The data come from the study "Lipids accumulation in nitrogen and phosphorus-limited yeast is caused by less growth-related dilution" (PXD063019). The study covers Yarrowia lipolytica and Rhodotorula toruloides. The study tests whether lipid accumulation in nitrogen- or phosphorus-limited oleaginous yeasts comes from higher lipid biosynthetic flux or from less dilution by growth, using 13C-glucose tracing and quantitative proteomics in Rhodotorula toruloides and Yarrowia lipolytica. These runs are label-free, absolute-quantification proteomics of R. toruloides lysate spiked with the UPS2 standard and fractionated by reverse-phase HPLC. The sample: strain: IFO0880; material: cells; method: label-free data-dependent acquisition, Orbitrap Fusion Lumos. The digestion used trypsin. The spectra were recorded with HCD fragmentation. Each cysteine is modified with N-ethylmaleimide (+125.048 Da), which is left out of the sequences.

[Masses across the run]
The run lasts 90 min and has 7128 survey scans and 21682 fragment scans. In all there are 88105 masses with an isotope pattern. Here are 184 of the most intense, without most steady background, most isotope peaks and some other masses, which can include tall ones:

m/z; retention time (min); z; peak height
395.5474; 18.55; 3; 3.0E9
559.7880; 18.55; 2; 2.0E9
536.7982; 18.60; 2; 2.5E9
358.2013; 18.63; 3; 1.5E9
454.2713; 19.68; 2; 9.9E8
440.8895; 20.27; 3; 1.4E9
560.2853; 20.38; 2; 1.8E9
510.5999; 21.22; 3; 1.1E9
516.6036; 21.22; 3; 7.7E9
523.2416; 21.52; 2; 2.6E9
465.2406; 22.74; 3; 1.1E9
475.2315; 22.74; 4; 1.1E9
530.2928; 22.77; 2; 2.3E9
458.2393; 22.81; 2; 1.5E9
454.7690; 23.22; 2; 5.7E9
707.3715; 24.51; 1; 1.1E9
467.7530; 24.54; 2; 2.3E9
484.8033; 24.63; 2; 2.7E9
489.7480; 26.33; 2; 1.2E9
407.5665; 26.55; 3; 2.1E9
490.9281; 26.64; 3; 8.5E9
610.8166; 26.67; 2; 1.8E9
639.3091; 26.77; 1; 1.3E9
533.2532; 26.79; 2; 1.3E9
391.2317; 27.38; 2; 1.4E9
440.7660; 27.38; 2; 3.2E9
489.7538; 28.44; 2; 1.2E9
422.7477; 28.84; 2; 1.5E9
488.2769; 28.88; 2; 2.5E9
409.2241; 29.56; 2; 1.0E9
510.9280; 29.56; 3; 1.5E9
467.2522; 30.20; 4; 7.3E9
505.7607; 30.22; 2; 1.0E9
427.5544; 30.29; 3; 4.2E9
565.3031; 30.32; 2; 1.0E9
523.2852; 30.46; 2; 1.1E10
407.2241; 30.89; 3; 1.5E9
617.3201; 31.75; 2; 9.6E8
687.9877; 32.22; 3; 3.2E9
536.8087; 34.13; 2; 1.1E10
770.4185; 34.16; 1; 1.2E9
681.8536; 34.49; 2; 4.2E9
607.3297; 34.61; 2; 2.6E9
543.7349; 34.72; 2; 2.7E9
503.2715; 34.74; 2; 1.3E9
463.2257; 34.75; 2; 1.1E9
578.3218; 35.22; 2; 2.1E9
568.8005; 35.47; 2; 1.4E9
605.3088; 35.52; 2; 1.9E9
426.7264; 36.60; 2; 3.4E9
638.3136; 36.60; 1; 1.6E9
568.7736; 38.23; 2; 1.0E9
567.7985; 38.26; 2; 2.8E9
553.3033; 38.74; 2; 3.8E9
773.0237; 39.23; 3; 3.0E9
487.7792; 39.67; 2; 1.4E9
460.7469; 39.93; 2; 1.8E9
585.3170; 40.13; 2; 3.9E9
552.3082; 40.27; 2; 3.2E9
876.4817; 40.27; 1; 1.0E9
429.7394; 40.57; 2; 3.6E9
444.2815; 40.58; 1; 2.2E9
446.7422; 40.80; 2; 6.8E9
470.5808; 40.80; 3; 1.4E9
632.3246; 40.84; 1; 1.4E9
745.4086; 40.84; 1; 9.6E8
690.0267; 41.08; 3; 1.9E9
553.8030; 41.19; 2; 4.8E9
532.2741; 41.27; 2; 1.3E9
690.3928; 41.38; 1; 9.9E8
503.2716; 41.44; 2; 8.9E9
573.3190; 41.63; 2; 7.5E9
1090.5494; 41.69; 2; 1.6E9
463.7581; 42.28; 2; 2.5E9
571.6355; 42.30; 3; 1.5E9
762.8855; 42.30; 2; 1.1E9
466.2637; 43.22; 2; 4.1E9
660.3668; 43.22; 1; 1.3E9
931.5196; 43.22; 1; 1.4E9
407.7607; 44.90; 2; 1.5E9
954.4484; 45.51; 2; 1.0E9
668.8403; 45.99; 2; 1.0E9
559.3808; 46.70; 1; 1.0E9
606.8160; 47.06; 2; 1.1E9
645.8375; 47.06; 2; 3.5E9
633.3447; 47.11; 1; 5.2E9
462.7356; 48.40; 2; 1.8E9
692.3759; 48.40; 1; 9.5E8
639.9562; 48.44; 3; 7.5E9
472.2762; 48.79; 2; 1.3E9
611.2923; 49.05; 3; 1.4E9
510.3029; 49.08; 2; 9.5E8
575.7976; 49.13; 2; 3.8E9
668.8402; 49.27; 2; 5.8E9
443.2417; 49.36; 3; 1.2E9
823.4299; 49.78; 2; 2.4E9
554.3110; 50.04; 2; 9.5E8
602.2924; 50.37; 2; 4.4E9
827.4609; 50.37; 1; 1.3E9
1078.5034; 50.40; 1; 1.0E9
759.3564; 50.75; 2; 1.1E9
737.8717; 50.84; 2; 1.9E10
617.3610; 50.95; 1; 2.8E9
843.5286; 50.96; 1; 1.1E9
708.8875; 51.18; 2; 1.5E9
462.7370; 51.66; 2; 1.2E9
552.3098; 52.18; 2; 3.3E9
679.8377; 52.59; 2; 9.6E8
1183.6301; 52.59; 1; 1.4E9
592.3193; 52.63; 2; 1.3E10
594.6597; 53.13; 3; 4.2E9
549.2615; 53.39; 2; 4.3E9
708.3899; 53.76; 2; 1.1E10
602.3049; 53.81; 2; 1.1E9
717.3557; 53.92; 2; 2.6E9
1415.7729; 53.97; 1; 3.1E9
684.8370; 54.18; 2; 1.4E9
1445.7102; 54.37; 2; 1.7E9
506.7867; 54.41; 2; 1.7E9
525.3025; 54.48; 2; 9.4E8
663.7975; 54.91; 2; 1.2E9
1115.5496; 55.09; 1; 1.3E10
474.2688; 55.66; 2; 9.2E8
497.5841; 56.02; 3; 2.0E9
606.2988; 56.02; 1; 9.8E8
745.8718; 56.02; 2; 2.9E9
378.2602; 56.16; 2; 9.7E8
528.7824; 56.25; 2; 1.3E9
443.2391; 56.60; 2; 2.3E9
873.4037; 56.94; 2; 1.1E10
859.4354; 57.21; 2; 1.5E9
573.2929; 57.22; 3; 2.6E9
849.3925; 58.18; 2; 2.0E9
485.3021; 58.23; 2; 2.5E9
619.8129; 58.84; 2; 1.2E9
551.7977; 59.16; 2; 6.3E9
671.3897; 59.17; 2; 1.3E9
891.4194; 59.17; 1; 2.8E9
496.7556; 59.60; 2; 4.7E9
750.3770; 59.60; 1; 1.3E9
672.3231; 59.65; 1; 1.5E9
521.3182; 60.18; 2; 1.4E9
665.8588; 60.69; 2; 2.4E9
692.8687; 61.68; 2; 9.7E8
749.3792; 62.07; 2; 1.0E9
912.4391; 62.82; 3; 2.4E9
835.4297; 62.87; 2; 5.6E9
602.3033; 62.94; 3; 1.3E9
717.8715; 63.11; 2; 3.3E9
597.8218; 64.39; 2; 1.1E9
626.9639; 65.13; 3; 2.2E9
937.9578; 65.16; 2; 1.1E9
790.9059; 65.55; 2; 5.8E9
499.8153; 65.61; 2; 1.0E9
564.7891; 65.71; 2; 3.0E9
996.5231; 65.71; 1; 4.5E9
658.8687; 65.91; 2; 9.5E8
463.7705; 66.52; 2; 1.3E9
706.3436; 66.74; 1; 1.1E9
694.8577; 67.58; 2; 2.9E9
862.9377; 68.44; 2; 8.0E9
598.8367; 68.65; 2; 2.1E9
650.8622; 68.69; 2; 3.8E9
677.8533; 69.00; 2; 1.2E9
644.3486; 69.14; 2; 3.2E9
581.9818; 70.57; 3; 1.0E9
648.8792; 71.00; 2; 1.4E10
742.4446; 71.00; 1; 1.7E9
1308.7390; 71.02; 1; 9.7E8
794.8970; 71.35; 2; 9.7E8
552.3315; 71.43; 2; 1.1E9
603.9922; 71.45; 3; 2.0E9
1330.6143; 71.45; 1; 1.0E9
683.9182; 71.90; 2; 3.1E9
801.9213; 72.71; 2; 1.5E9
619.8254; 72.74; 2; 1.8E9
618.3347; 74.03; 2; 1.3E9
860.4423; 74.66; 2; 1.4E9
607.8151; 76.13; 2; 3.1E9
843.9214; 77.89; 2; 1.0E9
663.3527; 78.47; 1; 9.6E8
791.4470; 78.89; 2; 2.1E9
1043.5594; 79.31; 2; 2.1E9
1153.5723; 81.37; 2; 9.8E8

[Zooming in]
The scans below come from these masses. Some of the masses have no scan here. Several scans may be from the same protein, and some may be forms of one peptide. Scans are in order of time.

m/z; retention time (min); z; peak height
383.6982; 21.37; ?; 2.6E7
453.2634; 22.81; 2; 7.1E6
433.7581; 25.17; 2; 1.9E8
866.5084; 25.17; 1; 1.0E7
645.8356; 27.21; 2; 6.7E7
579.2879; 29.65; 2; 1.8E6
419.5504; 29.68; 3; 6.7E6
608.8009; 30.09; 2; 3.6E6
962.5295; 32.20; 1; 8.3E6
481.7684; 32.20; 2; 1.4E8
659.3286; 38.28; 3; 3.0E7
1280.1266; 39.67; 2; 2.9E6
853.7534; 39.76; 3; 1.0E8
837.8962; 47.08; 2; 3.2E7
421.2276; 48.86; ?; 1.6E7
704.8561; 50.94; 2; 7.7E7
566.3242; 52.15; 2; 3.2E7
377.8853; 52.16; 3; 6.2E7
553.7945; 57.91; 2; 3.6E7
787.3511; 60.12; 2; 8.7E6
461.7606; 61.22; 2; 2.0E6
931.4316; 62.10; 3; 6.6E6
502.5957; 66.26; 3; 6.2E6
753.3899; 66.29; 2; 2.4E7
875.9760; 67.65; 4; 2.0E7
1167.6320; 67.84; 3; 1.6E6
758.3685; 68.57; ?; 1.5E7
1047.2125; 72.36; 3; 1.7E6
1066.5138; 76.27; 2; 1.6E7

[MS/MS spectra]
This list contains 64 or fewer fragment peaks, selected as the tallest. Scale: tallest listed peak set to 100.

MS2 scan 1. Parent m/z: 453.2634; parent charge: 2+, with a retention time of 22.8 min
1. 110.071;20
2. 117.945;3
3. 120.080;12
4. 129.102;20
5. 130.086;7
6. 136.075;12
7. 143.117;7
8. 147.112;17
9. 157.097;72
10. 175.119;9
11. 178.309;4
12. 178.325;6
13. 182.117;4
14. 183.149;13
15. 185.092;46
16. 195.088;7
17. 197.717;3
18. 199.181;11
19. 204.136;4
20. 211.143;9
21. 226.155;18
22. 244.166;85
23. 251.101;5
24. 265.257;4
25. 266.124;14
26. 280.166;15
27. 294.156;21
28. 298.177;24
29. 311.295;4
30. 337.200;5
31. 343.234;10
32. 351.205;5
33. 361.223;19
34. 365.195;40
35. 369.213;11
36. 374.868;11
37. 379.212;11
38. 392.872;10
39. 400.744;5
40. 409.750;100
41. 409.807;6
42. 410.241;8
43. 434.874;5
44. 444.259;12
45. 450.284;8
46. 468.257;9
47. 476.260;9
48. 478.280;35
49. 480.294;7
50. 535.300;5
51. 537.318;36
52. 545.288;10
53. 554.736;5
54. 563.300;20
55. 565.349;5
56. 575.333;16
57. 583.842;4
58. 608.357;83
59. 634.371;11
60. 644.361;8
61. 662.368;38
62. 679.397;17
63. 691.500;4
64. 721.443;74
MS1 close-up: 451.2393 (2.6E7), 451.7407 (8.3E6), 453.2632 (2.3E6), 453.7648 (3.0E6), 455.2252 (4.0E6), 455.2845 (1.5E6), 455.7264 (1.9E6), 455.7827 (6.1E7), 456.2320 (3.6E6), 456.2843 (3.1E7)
Best hit: SPLAGHVPK
Match probability: 0.99
Other candidates: none close
Explained peaks: y1 147.11, y2 244.17, y3 343.23, y4 480.29, y5 537.32, y6 608.36, y7 721.44, y7++ 361.22, y8++ 409.75, b2 185.09, b3 298.18, b4 369.21, b6 563.30, b7 662.37, y1-H2O 129.10, y1-NH3 130.09, y2-H2O 226.16, b3-H2O 280.17, b4-H2O 351.21, b6-H2O 545.29, b7-H2O 644.36, a2 157.10, a6 535.30, a7 634.37, prec-H2O++ 444.26, int(PL-CO) 183.15, int(GH) 195.09, int(PL) 211.14, int(AGH) 266.12, int(GHV) 294.16, int(AGHV) 365.20, int(LAGH) 379.21, int(PLAGH) 476.26, int(PLAGHV) 575.33, imm(H) 110.07

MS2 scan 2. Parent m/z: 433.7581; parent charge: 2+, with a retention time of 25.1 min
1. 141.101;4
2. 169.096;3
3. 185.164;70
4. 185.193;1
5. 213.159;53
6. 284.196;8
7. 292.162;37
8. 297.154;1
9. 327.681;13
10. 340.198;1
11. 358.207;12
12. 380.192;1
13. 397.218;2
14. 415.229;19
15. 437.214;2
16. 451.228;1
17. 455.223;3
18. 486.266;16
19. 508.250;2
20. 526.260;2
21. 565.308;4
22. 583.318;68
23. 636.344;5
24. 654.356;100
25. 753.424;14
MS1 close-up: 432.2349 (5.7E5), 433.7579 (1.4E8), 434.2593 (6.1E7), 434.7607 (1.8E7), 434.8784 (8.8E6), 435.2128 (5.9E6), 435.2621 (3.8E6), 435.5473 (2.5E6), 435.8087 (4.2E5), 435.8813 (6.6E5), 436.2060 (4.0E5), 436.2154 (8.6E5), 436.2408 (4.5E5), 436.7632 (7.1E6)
Best hit: IVAPAGPGGK
Match probability: 0.99
Other candidates: none close
Explained peaks: y4 358.21, y5 415.23, y6 486.27, y7 583.32, y7++ 292.16, y8 654.36, y8++ 327.68, y9 753.42, b2 213.16, b3 284.20, y4-H2O 340.20, a2 185.16, int(AP-CO) 141.10, int(AP) 169.10, int(APAG) 297.15, int(PAGPG) 380.19, int(PAGPGG) 437.21

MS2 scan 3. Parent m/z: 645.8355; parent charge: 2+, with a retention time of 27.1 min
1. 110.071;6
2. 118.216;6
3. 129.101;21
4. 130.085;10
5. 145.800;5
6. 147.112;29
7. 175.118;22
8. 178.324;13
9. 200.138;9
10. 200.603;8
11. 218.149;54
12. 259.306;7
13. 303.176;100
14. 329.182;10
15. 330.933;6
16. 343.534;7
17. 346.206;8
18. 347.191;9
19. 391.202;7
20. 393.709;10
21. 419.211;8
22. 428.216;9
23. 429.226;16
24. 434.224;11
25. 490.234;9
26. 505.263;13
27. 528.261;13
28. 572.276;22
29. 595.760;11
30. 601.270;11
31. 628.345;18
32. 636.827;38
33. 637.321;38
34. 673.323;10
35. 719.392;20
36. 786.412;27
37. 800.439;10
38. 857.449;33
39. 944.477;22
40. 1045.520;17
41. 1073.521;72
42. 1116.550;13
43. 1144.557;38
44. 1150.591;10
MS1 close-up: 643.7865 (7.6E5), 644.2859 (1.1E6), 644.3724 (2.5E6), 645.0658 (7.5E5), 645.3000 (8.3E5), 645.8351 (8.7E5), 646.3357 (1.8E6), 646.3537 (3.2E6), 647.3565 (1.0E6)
Best hit: RNSVDTLASEAK
Match probability: 0.99
Other candidates: none close
Explained peaks: y1 147.11, y2 218.15, y3 347.19, y4 434.22, y5 505.26, y7 719.39, b5 572.28, b6 673.32, b7 786.41, b7++ 393.71, b8 857.45, b8++ 429.23, b9 944.48, b10 1073.52, b11 1144.56, y1-H2O 129.10, y1-NH3 130.09, y2-H2O 200.14, y3-H2O 329.18, y11-H2O 1116.55, b10-H2O++ 528.26, a10 1045.52, prec-H2O++ 636.83, prec-NH3++ 637.32

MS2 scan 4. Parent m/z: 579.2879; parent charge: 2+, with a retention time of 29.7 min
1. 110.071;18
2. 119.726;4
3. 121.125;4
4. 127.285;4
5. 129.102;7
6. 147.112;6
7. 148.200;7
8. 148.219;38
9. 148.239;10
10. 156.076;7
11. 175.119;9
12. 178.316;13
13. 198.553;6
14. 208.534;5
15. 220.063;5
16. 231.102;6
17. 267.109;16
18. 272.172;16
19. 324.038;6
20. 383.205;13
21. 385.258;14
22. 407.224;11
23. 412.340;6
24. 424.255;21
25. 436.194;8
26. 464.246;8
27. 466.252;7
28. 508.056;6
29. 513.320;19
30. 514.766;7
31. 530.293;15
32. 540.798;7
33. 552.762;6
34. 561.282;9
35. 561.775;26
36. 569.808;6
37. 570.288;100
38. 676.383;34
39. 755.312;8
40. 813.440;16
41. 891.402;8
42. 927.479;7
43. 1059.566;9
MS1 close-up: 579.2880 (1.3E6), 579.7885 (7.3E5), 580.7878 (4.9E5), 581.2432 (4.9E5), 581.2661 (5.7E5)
Best hit: ETNHYQLPR
Match probability: 0.99
Other candidates: none close
Explained peaks: y1 175.12, y2 272.17, y3 385.26, y4 513.32, y5 676.38, y6 813.44, y6++ 407.22, y7 927.48, y7++ 464.25, y8++ 514.77, b6-H2O 755.31, prec-H2O++ 570.29, imm(H) 110.07

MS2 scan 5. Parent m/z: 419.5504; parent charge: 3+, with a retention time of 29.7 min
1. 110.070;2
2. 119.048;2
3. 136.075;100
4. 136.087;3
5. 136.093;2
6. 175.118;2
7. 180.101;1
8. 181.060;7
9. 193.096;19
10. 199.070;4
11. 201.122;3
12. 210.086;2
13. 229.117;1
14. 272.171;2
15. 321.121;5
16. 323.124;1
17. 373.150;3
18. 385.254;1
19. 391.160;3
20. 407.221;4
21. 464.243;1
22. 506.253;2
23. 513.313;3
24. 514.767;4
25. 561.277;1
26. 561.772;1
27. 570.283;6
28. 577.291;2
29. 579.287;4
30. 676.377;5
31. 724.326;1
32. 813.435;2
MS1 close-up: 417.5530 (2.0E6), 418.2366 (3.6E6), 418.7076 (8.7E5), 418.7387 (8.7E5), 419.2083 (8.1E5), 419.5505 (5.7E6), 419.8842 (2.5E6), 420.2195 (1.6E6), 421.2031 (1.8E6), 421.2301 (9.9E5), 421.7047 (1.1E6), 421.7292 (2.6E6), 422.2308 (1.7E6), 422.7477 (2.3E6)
Against scan 4, the neutral mass is about 99.07 Da heavier. The two peak together, so the shorter may have broken off the longer in the ion source. Recurring here: scan 4's y2, y3, y4, y5, y6, y6++, y7++ and y8++.
Best hit: VETNHYQLPR
Match probability: 0.99
Other candidates: none close
Explained peaks: y1 175.12, y2 272.17, y3 385.25, y4 513.31, y5 676.38, y6 813.44, y6++ 407.22, y7++ 464.24, y8++ 514.77, y9++ 579.29, b2 229.12, y8-NH3++ 506.25, y9-H2O++ 570.28, a2 201.12, imm(H) 110.07, imm(Y) 136.08

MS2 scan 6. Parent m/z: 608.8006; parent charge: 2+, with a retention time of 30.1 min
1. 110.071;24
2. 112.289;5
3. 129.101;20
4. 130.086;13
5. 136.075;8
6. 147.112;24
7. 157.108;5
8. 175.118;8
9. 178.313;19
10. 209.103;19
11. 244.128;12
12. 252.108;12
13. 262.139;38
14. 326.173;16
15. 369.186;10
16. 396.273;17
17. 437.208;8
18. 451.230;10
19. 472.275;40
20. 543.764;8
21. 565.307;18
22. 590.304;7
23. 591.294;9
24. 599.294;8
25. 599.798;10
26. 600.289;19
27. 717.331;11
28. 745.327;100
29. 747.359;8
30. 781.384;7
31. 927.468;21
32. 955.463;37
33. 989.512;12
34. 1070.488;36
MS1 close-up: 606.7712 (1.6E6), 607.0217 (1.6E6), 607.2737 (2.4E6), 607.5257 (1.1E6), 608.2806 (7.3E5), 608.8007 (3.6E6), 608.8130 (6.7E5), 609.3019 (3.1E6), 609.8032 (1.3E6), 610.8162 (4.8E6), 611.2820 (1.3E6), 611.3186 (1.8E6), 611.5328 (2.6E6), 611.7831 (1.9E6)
Best hit: RSWEGEPLDK
Match probability: 0.70
Other candidates: none close
Explained peaks: y1 147.11, y2 262.14, y4 472.28, b6 745.33, b8 955.46, b9 1070.49, y1-H2O 129.10, y1-NH3 130.09, y2-H2O 244.13, a6 717.33, a8 927.47, prec-H2O++ 599.80, prec-NH3++ 600.29, int(PLD) 326.17

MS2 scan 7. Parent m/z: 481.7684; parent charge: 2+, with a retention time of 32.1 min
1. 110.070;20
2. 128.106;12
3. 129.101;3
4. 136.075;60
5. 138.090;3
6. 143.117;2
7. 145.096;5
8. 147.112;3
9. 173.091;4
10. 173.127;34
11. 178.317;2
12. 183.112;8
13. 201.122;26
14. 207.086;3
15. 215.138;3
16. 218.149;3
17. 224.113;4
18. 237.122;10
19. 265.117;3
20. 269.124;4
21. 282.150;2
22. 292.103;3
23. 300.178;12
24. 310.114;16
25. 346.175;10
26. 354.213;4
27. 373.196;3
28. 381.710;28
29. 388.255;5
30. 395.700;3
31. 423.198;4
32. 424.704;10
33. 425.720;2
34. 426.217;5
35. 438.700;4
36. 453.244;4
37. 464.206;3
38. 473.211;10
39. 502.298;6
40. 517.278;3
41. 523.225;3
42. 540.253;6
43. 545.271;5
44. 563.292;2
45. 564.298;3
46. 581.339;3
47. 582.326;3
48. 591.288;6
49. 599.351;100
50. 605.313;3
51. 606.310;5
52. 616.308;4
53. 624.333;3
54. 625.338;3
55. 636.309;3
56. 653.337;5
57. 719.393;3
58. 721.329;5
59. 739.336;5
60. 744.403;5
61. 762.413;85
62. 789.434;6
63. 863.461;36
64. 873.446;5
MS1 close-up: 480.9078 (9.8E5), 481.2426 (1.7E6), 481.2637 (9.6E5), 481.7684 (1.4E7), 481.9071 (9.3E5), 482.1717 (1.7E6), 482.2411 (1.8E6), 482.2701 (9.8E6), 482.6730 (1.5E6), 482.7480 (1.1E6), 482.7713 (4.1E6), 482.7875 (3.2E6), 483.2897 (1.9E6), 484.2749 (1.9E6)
Best hit: VTYPNGIAK
Match probability: 0.99
Other candidates: none close
Explained peaks: y1 147.11, y2 218.15, y4 388.26, y5 502.30, y6 599.35, y6++ 300.18, y7 762.41, y7++ 381.71, y8 863.46, b2 201.12, y1-H2O 129.10, y6-NH3 582.33, y7-NH3++ 373.20, b2-H2O 183.11, b3-H2O 346.18, a2 173.13, int(TY-CO) 237.12, int(TY) 265.12, int(PNG) 269.12, int(PNGIA) 453.24, imm(Y) 136.08

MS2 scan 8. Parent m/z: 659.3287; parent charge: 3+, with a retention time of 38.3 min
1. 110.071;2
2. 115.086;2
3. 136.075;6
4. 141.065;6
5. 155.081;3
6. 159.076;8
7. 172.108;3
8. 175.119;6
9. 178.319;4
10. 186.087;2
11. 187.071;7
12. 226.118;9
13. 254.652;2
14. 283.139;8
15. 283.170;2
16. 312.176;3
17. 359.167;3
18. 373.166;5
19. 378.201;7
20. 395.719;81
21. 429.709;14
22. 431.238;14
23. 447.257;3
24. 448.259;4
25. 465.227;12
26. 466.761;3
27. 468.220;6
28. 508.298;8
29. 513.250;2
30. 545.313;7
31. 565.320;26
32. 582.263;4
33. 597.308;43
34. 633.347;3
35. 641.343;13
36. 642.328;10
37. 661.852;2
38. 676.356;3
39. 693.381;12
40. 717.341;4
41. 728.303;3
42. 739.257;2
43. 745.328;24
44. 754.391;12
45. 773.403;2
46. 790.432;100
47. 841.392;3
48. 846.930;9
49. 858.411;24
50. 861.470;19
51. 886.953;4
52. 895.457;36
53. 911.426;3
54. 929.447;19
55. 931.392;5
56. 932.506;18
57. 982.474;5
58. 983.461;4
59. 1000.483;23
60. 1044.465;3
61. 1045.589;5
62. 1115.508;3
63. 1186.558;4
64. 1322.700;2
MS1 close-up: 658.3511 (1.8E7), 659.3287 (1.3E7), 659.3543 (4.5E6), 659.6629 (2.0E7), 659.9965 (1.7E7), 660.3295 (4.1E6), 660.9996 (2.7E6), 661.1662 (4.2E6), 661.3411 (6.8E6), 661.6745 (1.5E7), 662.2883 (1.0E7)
Best hit: GEPGQGQGGYLAAPQGPVHR
Match probability: 0.99
Other candidates: none close
Explained peaks: y1 175.12, y2 312.18, y4 508.30, y4++ 254.65, y5 565.32, y6 693.38, y7 790.43, y7++ 395.72, y8 861.47, y8++ 431.24, y9 932.51, y9++ 466.76, y10 1045.59, y12++ 633.35, y13 1322.70, y13++ 661.85, y15++ 754.39, y17++ 846.93, y18++ 895.46, y18+++ 597.31, b2 187.07, b10 931.39, b11 1044.47, b12 1115.51, b13 1186.56, y6-NH3 676.36, y7-NH3 773.40, y18-NH3++ 886.95, a2 159.08, int(PG) 155.08, int(GQ) 186.09, int(PQ) 226.12, int(PGQ) 283.14, int(PGQGQ) 468.22, imm(H) 110.07, imm(Y) 136.08

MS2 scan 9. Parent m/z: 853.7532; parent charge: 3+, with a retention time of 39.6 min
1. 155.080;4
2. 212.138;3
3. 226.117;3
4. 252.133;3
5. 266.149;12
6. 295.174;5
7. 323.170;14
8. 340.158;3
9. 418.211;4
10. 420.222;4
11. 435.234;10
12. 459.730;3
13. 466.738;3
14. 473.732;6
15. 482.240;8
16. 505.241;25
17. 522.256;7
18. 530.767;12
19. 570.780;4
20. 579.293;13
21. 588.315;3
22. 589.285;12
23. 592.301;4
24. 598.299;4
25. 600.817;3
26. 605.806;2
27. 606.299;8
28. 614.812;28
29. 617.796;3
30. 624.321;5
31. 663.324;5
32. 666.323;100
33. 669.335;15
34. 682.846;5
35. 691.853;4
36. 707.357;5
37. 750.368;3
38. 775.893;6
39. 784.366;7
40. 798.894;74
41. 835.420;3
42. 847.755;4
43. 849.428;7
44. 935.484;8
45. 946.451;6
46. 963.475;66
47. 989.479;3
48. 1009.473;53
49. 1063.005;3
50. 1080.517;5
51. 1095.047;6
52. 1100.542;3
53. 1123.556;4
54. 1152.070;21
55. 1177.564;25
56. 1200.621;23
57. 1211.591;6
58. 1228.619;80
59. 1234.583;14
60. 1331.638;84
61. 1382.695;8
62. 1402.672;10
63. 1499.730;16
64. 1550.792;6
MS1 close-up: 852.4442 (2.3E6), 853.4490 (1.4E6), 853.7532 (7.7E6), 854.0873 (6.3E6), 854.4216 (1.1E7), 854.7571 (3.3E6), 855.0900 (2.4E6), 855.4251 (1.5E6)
Best hit: GAQGGPRPQNPPAPGPAPQDAYPYR
Match probability: 0.99
Other candidates: none close
Explained peaks: y3 435.23, y4 598.30, y5 669.34, y6 784.37, y8 1009.47, y8++ 505.24, y9 1080.52, y10 1177.56, y10++ 589.29, y11 1234.58, y11++ 617.80, y12 1331.64, y12++ 666.32, y13 1402.67, y14 1499.73, y14++ 750.37, y15++ 798.89, y20++ 1095.05, y21++ 1123.56, y22++ 1152.07, b7 624.32, b9 849.43, b10 963.48, b10++ 482.24, b11++ 530.77, b12++ 579.29, b13 1228.62, b13++ 614.81, b15 1382.70, b15++ 691.85, b17 1550.79, b17++ 775.89, b22++ 1063.01, y3-NH3 418.21, b10-NH3 946.45, b10-NH3++ 473.73, b11-NH3++ 522.26, b12-NH3++ 570.78, b13-NH3 1211.59, b13-H2O++ 605.81, b15-H2O++ 682.85, a10 935.48, a13 1200.62, prec-H2O+++ 847.76, int(GP) 155.08, int(PQ) 226.12, int(PGP) 252.13, int(PPA) 266.15, int(PAPG) 323.17, int(PPAPG) 420.22

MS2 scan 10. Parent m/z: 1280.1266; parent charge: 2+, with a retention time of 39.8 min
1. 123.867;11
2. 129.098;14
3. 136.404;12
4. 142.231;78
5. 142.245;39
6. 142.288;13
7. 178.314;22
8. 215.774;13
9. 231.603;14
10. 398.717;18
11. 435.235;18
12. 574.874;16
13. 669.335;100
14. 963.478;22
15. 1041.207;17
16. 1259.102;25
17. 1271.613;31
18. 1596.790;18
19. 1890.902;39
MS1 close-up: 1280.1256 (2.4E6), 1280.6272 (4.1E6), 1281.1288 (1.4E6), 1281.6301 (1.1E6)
The same neutral mass as scan 9, at another charge and at about the same time. The peaks in common include scan 9's b10, y3 and y5.
Best hit: GAQGGPRPQNPPAPGPAPQDAYPYR
Match probability: 0.60
Other candidates: none close
Explained peaks: y3 435.24, y5 669.34, y15 1596.79, b10 963.48, b20 1890.90, prec-NH3++ 1271.61

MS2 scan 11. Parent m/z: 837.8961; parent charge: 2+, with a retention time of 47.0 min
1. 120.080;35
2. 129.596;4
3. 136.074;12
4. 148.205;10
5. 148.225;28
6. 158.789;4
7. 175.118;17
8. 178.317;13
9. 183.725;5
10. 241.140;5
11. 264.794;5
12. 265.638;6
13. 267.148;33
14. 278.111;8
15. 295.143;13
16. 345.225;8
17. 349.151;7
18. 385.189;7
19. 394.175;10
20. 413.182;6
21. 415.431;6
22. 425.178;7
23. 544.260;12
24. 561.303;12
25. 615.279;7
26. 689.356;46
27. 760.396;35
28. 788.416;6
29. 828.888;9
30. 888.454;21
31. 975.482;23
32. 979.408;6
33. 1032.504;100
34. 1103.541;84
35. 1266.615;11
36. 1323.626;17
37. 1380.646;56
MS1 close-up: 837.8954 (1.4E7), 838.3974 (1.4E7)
Best hit: FFGGYAGSQAGASEAVR
Match probability: 0.99
Other candidates: none close
Explained peaks: y1 175.12, y3 345.23, y5 561.30, y7 689.36, y8 760.40, y9 888.45, y10 975.48, y11 1032.50, y12 1103.54, y13 1266.62, y14 1323.63, y15 1380.65, b2 295.14, a2 267.15, prec-H2O++ 828.89, int(GGY) 278.11, int(GGYA) 349.15, int(FGGY) 425.18, imm(F) 120.08, imm(Y) 136.07

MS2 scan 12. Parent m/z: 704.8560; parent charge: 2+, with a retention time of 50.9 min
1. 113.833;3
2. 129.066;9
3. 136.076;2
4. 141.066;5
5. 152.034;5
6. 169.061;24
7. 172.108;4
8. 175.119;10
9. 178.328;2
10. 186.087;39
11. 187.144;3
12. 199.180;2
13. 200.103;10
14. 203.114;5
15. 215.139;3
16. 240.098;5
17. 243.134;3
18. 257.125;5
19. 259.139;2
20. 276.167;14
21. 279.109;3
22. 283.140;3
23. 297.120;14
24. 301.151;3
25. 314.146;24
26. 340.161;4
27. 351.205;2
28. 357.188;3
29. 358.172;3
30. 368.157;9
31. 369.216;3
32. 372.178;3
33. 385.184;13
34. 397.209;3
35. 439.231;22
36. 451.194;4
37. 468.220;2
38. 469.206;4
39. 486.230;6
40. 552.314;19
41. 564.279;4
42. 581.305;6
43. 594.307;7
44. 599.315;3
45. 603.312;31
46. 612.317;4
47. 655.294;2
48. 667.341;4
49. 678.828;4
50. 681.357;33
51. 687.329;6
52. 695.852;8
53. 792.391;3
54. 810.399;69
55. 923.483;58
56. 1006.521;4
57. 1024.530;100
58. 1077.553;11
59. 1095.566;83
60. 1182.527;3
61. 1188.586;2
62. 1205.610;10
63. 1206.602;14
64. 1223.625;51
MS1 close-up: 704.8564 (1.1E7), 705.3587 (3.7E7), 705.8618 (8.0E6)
Best hit: GQQATLEELYTR
Match probability: 0.99
Other candidates: none close
Explained peaks: y1 175.12, y2 276.17, y3 439.23, y4 552.31, y5 681.36, y6 810.40, y7 923.48, y8 1024.53, y9 1095.57, y10 1223.63, y10++ 612.32, b2 186.09, b3 314.15, b4 385.18, b5 486.23, b6 599.32, y2-NH3 259.14, y6-H2O 792.39, y8-H2O 1006.52, y9-H2O 1077.55, y10-H2O 1205.61, y10-NH3 1206.60, y10-H2O++ 603.31, y11-H2O++ 667.34, b2-NH3 169.06, b3-NH3 297.12, b4-NH3 368.16, b5-H2O 468.22, b5-NH3 469.21, b6-H2O 581.31, a4 357.19, prec-H2O++ 695.85, int(QA-CO) 172.11, int(TL-CO) 187.14, int(QA) 200.10, int(TL) 215.14, int(LE) 243.13, int(QQ) 257.13, int(QAT-H2O) 283.14, int(QAT) 301.15, int(LEE) 372.18, imm(Y) 136.08

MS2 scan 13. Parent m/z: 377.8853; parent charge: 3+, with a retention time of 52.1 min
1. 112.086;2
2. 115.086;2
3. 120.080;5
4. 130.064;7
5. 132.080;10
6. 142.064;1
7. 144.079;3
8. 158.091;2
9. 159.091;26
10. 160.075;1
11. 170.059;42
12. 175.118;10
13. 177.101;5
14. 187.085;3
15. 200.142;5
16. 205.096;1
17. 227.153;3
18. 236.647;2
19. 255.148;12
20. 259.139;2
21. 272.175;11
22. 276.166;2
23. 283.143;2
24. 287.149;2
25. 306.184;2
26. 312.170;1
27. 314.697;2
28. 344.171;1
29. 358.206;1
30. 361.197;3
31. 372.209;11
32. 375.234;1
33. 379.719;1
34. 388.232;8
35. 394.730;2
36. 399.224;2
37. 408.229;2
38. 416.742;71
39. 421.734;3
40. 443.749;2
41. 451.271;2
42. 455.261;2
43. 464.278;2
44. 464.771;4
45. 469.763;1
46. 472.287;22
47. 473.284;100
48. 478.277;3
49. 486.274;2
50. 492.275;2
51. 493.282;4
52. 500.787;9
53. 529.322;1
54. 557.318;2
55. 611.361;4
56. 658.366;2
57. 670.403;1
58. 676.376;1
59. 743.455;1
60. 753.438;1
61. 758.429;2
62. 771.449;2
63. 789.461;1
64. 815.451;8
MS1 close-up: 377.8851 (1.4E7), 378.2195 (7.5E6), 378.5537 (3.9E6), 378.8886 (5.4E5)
Best hit: WLGFRPVTR
Match probability: 0.99
Other candidates: none close
Explained peaks: y1 175.12, y2 276.17, y3 375.23, y4 472.29, y4++ 236.65, y5++ 314.70, y6++ 388.23, y7++ 416.74, y8++ 473.28, y1-NH3 158.09, y2-NH3 259.14, y3-NH3 358.21, y4-NH3 455.26, y5-NH3 611.36, y5-NH3++ 306.18, y6-NH3 758.43, y6-NH3++ 379.72, y7-NH3 815.45, y7-NH3++ 408.23, y8-H2O++ 464.28, y8-NH3++ 464.77, a2 272.18, prec-NH3+++ 372.21, int(GF-CO) 177.10, int(GF) 205.10, int(GFR) 361.20, imm(R-NH3) 112.09, imm(F) 120.08, imm(W) 159.09

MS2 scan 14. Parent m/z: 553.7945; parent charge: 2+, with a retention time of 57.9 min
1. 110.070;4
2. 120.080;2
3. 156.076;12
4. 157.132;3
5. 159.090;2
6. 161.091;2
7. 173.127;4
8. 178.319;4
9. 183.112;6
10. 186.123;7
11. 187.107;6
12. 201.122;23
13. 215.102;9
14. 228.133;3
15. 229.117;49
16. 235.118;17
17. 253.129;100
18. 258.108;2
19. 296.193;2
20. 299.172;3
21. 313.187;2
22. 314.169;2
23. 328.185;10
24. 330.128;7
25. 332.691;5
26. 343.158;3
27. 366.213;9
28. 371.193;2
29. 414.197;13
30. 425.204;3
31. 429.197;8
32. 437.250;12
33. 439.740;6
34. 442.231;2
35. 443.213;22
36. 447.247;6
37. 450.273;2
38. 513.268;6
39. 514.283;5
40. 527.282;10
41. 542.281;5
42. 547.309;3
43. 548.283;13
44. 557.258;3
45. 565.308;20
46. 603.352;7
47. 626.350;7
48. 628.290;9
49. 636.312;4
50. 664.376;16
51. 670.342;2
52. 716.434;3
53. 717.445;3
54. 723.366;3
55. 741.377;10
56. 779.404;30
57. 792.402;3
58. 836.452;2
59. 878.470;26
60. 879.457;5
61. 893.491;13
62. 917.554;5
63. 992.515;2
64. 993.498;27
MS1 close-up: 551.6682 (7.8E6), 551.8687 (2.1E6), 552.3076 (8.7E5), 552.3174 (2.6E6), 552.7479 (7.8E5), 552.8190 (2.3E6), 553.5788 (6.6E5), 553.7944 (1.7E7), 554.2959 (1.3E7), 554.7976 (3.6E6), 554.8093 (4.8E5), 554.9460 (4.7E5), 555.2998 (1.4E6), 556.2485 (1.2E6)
Best hit: IDVDVQAIPH
Match probability: 0.99
Other candidates: none close
Explained peaks: y1 156.08, y2 253.13, y3 366.21, y4 437.25, y5 565.31, y6 664.38, y6++ 332.69, y7 779.40, y8 878.47, y8++ 439.74, y9 993.50, b2 229.12, b3 328.19, b4 443.21, b5 542.28, b6 670.34, b7 741.38, y2-H2O 235.12, y5-NH3 548.28, b4-H2O 425.20, b7-H2O 723.37, b8-H2O 836.45, a2 201.12, a5 514.28, int(DV-CO) 187.11, int(DV) 215.10, int(VQ) 228.13, int(VQA) 299.17, int(QAI) 313.19, int(VDV) 314.17, int(DVD) 330.13, int(DVQ) 343.16, int(DVQA) 414.20, int(DVDV) 429.20, int(VDVQ) 442.23, imm(H) 110.07

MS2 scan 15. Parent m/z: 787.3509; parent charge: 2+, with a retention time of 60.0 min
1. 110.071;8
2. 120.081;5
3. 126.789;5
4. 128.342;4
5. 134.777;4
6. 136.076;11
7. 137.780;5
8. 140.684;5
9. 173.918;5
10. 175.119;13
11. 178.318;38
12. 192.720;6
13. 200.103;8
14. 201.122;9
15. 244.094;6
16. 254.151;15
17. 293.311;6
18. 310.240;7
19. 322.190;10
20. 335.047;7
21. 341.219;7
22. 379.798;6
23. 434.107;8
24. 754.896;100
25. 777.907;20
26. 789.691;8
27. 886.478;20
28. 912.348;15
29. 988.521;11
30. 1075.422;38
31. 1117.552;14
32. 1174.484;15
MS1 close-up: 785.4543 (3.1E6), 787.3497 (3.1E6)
Best hit: LSAQVYNDMDDFR
Match probability: 0.95
Other candidates: none close
Explained peaks: y1 175.12, y2 322.19, y7 912.35, y8 1075.42, y9 1174.48, b2 201.12, b3-H2O 254.15, imm(F) 120.08, imm(Y) 136.08

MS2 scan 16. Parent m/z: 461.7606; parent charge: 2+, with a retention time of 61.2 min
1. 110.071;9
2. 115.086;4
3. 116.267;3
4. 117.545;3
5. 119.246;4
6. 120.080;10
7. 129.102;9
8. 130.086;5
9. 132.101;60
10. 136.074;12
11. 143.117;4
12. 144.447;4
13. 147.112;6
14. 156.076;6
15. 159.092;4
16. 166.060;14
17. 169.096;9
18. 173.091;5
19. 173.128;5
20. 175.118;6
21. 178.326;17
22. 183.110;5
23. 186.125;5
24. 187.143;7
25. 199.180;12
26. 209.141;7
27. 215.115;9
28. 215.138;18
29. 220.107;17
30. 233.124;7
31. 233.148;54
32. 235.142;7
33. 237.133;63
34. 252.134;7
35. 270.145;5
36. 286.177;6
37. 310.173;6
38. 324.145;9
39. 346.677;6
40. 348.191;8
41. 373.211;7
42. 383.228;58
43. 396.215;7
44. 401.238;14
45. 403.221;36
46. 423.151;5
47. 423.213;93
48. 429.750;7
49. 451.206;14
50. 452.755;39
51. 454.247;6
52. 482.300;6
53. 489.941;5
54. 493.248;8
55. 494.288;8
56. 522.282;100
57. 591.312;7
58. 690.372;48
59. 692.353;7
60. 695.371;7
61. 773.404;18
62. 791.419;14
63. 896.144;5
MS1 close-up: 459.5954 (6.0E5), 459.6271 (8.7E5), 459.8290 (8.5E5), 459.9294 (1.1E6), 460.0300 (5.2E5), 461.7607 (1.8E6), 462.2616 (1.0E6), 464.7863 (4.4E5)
Best hit: VHWVPATL
Match probability: 0.99
Other candidates: none close
Explained peaks: y1 132.10, y2 233.15, y4 401.24, b2 237.13, b3 423.21, b4 522.28, b5++ 310.17, b6 690.37, b7 791.42, b7++ 396.22, y2-H2O 215.14, y3-H2O 286.18, y4-H2O 383.23, y5-H2O 482.30, y7-H2O++ 403.22, b7-H2O 773.40, a2 209.14, a4 494.29, prec-H2O++ 452.76, int(PA) 169.10, int(AT) 173.09, int(PAT-H2O) 252.13, int(PAT) 270.15, int(HW) 324.15, int(WVPA) 454.25, imm(H) 110.07, imm(W) 159.09

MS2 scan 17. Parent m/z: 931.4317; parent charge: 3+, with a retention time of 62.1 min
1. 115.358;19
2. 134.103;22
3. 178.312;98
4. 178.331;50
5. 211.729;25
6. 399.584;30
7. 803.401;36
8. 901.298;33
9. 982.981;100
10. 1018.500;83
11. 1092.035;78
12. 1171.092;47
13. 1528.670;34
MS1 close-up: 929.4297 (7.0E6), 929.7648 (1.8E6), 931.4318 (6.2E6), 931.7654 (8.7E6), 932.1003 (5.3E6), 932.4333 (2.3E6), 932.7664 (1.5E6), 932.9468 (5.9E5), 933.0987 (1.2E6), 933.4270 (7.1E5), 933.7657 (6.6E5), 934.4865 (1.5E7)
Best hit: (ac)-MDYSAFAPARPPQAGYSHGAGLASDGR
Match probability: 0.60
Other candidates: none close
Explained peaks: y9 803.40, y20++ 982.98, y21++ 1018.50, y22++ 1092.04, b14-NH3 1528.67

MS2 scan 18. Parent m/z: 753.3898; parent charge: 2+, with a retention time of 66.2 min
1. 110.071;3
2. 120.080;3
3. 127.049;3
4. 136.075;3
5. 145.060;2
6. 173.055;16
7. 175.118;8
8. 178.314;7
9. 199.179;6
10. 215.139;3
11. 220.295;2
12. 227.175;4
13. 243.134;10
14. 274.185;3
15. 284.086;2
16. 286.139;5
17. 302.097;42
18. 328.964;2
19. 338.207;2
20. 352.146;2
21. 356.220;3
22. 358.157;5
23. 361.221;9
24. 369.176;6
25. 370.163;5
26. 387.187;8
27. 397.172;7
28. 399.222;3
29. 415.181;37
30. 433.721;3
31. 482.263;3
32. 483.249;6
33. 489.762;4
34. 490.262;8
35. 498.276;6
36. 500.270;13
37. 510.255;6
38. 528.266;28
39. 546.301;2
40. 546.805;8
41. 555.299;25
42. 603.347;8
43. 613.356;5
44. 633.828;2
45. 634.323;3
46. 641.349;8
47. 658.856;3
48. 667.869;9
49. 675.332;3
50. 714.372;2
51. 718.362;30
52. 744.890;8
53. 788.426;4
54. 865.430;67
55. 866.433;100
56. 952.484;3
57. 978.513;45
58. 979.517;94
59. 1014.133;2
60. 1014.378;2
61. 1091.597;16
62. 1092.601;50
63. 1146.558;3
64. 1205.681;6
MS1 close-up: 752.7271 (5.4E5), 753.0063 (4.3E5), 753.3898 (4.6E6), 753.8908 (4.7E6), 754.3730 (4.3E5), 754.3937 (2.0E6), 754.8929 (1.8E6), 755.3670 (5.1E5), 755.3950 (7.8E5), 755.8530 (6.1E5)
Best hit: GDELLIFYGHSVR
Match probability: 0.99
Other candidates: none close
Explained peaks: y1 175.12, y2 274.19, y3 361.22, y4 498.28, y5 555.30, y6 718.36, y7 865.43, y8 978.51, y8++ 489.76, y9 1091.60, y9++ 546.30, b2 173.06, b3 302.10, b4 415.18, b5 528.27, b6 641.35, y11-NH3++ 658.86, b3-H2O 284.09, b4-H2O 397.17, b5-H2O 510.26, a2 145.06, a4 387.19, a5 500.27, a6 613.36, int(LL-CO) 199.18, int(EL-CO) 215.14, int(LL) 227.18, int(EL) 243.13, int(ELL-H2O) 338.21, int(ELL) 356.22, imm(H) 110.07, imm(F) 120.08, imm(Y) 136.08

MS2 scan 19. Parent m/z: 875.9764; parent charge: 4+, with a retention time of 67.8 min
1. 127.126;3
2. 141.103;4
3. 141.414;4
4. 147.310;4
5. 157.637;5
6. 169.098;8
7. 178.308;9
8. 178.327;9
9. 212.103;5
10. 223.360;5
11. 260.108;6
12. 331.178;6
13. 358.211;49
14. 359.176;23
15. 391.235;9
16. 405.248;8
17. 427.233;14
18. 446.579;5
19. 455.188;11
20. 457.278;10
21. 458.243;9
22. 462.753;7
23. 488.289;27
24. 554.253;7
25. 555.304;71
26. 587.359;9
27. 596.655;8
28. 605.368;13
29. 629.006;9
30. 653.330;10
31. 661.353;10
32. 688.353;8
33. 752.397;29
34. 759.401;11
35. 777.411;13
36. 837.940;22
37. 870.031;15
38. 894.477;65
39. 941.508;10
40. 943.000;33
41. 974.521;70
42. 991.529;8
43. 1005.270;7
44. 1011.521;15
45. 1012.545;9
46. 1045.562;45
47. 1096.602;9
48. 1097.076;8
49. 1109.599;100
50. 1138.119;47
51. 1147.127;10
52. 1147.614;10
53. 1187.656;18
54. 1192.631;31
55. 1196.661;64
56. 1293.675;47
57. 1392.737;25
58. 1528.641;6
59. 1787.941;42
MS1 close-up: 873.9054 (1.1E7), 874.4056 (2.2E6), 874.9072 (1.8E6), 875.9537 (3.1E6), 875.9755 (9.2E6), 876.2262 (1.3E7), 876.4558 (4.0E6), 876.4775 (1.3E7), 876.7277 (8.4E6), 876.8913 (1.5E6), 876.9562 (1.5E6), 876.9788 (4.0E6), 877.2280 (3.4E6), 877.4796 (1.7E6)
Best hit: RAPTPTSAAASPALSSAHIPPPITVPAGNDVVVPNK
Match probability: 0.90
Other candidates: none close
Explained peaks: y3 358.21, y4 457.28, y9 941.51, y10 1012.55, y11 1109.60, y11++ 555.30, b9++ 427.23, b10++ 462.75, b11 1011.52, b18++ 837.94, b19 1787.94, b19++ 894.48, b19+++ 596.66, b20++ 943.00, b20+++ 629.01, b21++ 991.53, b21+++ 661.35, b23++ 1096.60, b24++ 1147.13, b25++ 1196.66, b24-H2O++ 1138.12, b25-H2O++ 1187.66, int(AP-CO) 141.10, int(AP) 169.10, int(PN) 212.10, int(IPPP) 405.25, int(PAGND) 455.19, int(PPPITV) 605.37

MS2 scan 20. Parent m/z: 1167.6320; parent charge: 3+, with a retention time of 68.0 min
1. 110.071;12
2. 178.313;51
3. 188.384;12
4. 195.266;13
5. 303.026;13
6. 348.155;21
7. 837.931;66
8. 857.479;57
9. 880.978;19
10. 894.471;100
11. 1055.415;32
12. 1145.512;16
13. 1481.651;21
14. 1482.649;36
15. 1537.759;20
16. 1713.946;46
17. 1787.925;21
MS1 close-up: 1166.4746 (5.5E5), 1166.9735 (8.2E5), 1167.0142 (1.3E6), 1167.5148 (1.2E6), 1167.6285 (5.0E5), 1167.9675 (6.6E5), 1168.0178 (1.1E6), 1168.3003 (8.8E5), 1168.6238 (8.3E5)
The same neutral mass as scan 19, in a different charge state and at about the same time. The peaks in common include scan 19's b18++, b19 and b19++.
Best hit: RAPTPTSAAASPALSSAHIPPPITVPAGNDVVVPNK
Match probability: 0.60
Other candidates: none close
Explained peaks: y17 1713.95, y17++ 857.48, b18++ 837.93, b19 1787.93, b19++ 894.47, imm(H) 110.07

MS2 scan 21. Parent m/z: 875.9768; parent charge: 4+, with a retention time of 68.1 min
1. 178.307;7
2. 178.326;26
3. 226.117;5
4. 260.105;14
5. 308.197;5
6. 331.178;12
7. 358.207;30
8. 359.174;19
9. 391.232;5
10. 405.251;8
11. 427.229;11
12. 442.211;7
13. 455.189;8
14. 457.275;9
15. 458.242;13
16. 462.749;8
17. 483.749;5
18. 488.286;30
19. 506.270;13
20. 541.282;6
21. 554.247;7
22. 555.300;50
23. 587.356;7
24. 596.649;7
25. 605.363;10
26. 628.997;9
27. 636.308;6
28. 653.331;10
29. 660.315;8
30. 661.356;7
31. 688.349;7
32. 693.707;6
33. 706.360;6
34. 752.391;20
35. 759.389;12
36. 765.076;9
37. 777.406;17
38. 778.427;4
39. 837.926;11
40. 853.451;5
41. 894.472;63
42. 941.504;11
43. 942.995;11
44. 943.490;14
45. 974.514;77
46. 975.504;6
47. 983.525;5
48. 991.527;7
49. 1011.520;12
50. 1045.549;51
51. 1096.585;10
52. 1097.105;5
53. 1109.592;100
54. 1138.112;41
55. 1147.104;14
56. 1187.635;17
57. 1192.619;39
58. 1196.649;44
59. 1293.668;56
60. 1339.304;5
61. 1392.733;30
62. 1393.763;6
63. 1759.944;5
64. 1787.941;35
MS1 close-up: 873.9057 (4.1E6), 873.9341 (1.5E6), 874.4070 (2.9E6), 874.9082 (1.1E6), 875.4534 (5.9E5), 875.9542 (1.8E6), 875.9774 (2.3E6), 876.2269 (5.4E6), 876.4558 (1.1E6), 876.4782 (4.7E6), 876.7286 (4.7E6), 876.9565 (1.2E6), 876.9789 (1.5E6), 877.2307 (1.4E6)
The same precursor as scan 19 and at about the same time. The peaks in common include that scan's b23++, b24++, b25++, y3, y4, y9, y11 and y11++.
Best hit: RAPTPTSAAASPALSSAHIPPPITVPAGNDVVVPNK
Match probability: 0.90
Other candidates: none close
Explained peaks: y3 358.21, y4 457.28, y9 941.50, y11 1109.59, y11++ 555.30, b9 853.45, b9++ 427.23, b10++ 462.75, b11 1011.52, b11++ 506.27, b18++ 837.93, b19 1787.94, b19++ 894.47, b19+++ 596.65, b20++ 943.00, b20+++ 629.00, b21++ 991.53, b21+++ 661.36, b22+++ 693.71, b23++ 1096.59, b24++ 1147.10, b24+++ 765.08, b25++ 1196.65, b24-H2O++ 1138.11, b25-H2O++ 1187.64, a11 983.53, a19 1759.94, int(PAG) 226.12, int(IPP) 308.20, int(IPPP) 405.25, int(PAGND) 455.19, int(PPPITV) 605.36, b20++ 13C 943.49

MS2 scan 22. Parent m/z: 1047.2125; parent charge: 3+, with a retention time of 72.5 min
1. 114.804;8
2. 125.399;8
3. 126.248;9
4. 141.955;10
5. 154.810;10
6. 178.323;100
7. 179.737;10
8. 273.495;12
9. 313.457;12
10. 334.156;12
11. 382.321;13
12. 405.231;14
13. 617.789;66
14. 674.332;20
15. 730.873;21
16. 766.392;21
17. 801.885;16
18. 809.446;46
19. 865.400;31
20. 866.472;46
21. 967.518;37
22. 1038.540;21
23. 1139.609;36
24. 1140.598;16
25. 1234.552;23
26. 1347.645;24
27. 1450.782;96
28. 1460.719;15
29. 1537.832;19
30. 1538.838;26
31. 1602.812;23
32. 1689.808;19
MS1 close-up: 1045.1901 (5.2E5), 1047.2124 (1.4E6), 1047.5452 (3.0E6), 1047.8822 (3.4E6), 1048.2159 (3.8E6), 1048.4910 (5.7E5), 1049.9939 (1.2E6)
Best hit: unidentified

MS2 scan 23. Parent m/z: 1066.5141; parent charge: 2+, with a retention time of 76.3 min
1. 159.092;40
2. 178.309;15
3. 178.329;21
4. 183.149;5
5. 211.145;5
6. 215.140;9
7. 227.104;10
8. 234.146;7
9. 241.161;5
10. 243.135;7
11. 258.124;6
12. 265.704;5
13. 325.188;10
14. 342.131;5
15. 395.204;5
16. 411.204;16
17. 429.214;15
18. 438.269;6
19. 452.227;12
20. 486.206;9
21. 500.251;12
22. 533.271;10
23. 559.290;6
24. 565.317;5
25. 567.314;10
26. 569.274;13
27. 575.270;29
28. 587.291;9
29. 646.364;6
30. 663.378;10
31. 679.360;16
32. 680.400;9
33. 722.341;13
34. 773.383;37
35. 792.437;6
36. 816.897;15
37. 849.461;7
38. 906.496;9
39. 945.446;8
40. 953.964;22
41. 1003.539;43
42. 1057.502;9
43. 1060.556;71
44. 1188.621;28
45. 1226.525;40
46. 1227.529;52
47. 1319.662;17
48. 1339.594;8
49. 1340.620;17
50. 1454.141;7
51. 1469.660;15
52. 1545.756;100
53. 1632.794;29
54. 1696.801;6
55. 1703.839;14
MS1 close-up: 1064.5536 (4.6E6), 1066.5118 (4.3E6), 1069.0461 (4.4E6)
Best hit: ELWASPEMQGPGGLGGIGGYR
Match probability: 0.99
Other candidates: none close
Explained peaks: y3 395.20, y4 452.23, y5 565.32, y7 679.36, y8 792.44, y9 849.46, y10 906.50, y11 1003.54, y12 1060.56, y13 1188.62, y14 1319.66, y16 1545.76, y16++ 773.38, y17 1632.79, y17++ 816.90, y18 1703.84, y19++ 945.45, b2 243.14, b3 429.21, b4 500.25, b5 587.29, b13 1340.62, b3-H2O 411.20, b5-H2O 569.27, a2 215.14, a5 559.29, prec-H2O++ 1057.50, int(PE) 227.10, int(WA) 258.12, int(PGGL) 325.19, int(PEMQ) 486.21, imm(W) 159.09

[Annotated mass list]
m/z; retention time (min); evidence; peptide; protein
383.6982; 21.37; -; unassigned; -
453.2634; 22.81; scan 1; SPLAGHVPK; BY PROTMAP: gi|472586077|gb|EMS23619.1| aspartate aminotransferase [Rhodosporidium toruloides NP11] (A0A0K3C775)
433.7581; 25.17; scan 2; IVAPAGPGGK; Large ribosomal subunit protein uL2m (A0A0K3CFA8)
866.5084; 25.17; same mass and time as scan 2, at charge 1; IVAPAGPGGK; Large ribosomal subunit protein uL2m (A0A0K3CFA8)
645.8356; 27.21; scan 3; RNSVDTLASEAK; Cell polarity protein (A0A0K3CK10)
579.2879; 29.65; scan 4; ETNHYQLPR; BY PROTMAP: gi|472586077|gb|EMS23619.1| aspartate aminotransferase [Rhodosporidium toruloides NP11] (A0A0K3C775)
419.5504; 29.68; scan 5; VETNHYQLPR; BY PROTMAP: gi|472586077|gb|EMS23619.1| aspartate aminotransferase [Rhodosporidium toruloides NP11] (A0A0K3C775)
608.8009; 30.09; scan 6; RSWEGEPLDK (uncertain); Cell polarity protein (A0A0K3CK10), if the peptide is right
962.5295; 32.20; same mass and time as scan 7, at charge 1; VTYPNGIAK; FGENESH: predicted gene_6.509 protein (A0A0K3CKI8)
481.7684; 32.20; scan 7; VTYPNGIAK; FGENESH: predicted gene_6.509 protein (A0A0K3CKI8)
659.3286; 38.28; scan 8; GEPGQGQGGYLAAPQGPVHR; FGENESH: predicted gene_6.509 protein (A0A0K3CKI8)
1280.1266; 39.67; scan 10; GAQGGPRPQNPPAPGPAPQDAYPYR (uncertain); Cell polarity protein (A0A0K3CK10), if the peptide is right
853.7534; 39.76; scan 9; GAQGGPRPQNPPAPGPAPQDAYPYR; Cell polarity protein (A0A0K3CK10)
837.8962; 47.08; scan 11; FFGGYAGSQAGASEAVR; Cell polarity protein (A0A0K3CK10)
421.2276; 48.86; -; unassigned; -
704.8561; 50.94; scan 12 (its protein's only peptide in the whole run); GQQATLEELYTR; Diacylglycerol O-acyltransferase (A0A0K3CJX4) (rests on one peptide)
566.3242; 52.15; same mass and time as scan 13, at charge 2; WLGFRPVTR; Large ribosomal subunit protein uL2m (A0A0K3CFA8)
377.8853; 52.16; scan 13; WLGFRPVTR; Large ribosomal subunit protein uL2m (A0A0K3CFA8)
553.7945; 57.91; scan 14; IDVDVQAIPH; Cell polarity protein (A0A0K3CK10)
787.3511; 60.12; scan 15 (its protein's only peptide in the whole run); LSAQVYNDMDDFR; Pyridoxal phosphate-dependent transferase (A0A0K3CPL2) (rests on one peptide)
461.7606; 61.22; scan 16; VHWVPATL; FGENESH: predicted gene_6.509 protein (A0A0K3CKI8)
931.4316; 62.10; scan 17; (ac)-MDYSAFAPARPPQAGYSHGAGLASDGR (uncertain); FGENESH: predicted gene_6.509 protein (A0A0K3CKI8), if the peptide is right
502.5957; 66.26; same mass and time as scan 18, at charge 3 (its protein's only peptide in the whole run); GDELLIFYGHSVR; BY PROTMAP: gi|472581323|gb|EMS19067.1| Set and Cytidine deaminase-like domain containing protein [Rhodosporidium toruloides NP11] gi|647399877|emb|CDR44858.1| RHTO0S10e01926g1_1 [Rhodosporidium to... (A0A0K3CG34) (rests on one peptide)
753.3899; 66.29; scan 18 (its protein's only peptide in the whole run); GDELLIFYGHSVR; BY PROTMAP: gi|472581323|gb|EMS19067.1| Set and Cytidine deaminase-like domain containing protein [Rhodosporidium toruloides NP11] gi|647399877|emb|CDR44858.1| RHTO0S10e01926g1_1 [Rhodosporidium to... (A0A0K3CG34) (rests on one peptide)
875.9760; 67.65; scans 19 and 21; RAPTPTSAAASPALSSAHIPPPITVPAGNDVVVPNK; Cell polarity protein (A0A0K3CK10)
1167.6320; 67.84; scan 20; RAPTPTSAAASPALSSAHIPPPITVPAGNDVVVPNK (uncertain); Cell polarity protein (A0A0K3CK10), if the peptide is right
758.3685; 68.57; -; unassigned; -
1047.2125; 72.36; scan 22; unassigned; -
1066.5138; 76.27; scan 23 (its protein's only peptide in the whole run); ELWASPEMQGPGGLGGIGGYR; BY PROTMAP: gi|342321552|gb|EGU13485.1| Autotransporter-associated beta strand repeat protein [Rhodotorula glutinis ATCC 204091] (A0A0K3CMX5) (rests on one peptide)

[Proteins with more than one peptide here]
- Scans 1, 4 and 5: 3 peptides of BY PROTMAP: gi|472586077|gb|EMS23619.1| aspartate aminotransferase [Rhodosporidium toruloides NP11] (FGENESH: predicted gene_1.151, A0A0K3C775). These scans cover residues 59-67 and 96-105 of its 462 residues.
- Scans 2 and 13: 2 peptides of Large ribosomal subunit protein uL2m (FGENESH: predicted gene_8.105, A0A0K3CFA8). These scans cover residues 282-291 and 334-342 of its 407 residues.
- Scans 3, 9, 11, 14, 19 and 21: 5 peptides of Cell polarity protein (FGENESH: predicted gene_9.219, A0A0K3CK10). These scans cover residues 5-29, 241-276, 383-399, 627-636 and 821-832 of its 1111 residues. Scans 6, 10 and 20 may belong here too.
- Scans 7, 8 and 16: 3 peptides of FGENESH: predicted gene_6.509 protein (FGENESH: predicted gene_6.509, A0A0K3CKI8). These scans cover residues 1011-1030, 1240-1247 and 1411-1419 of its 1557 residues. Scan 17 may belong here too.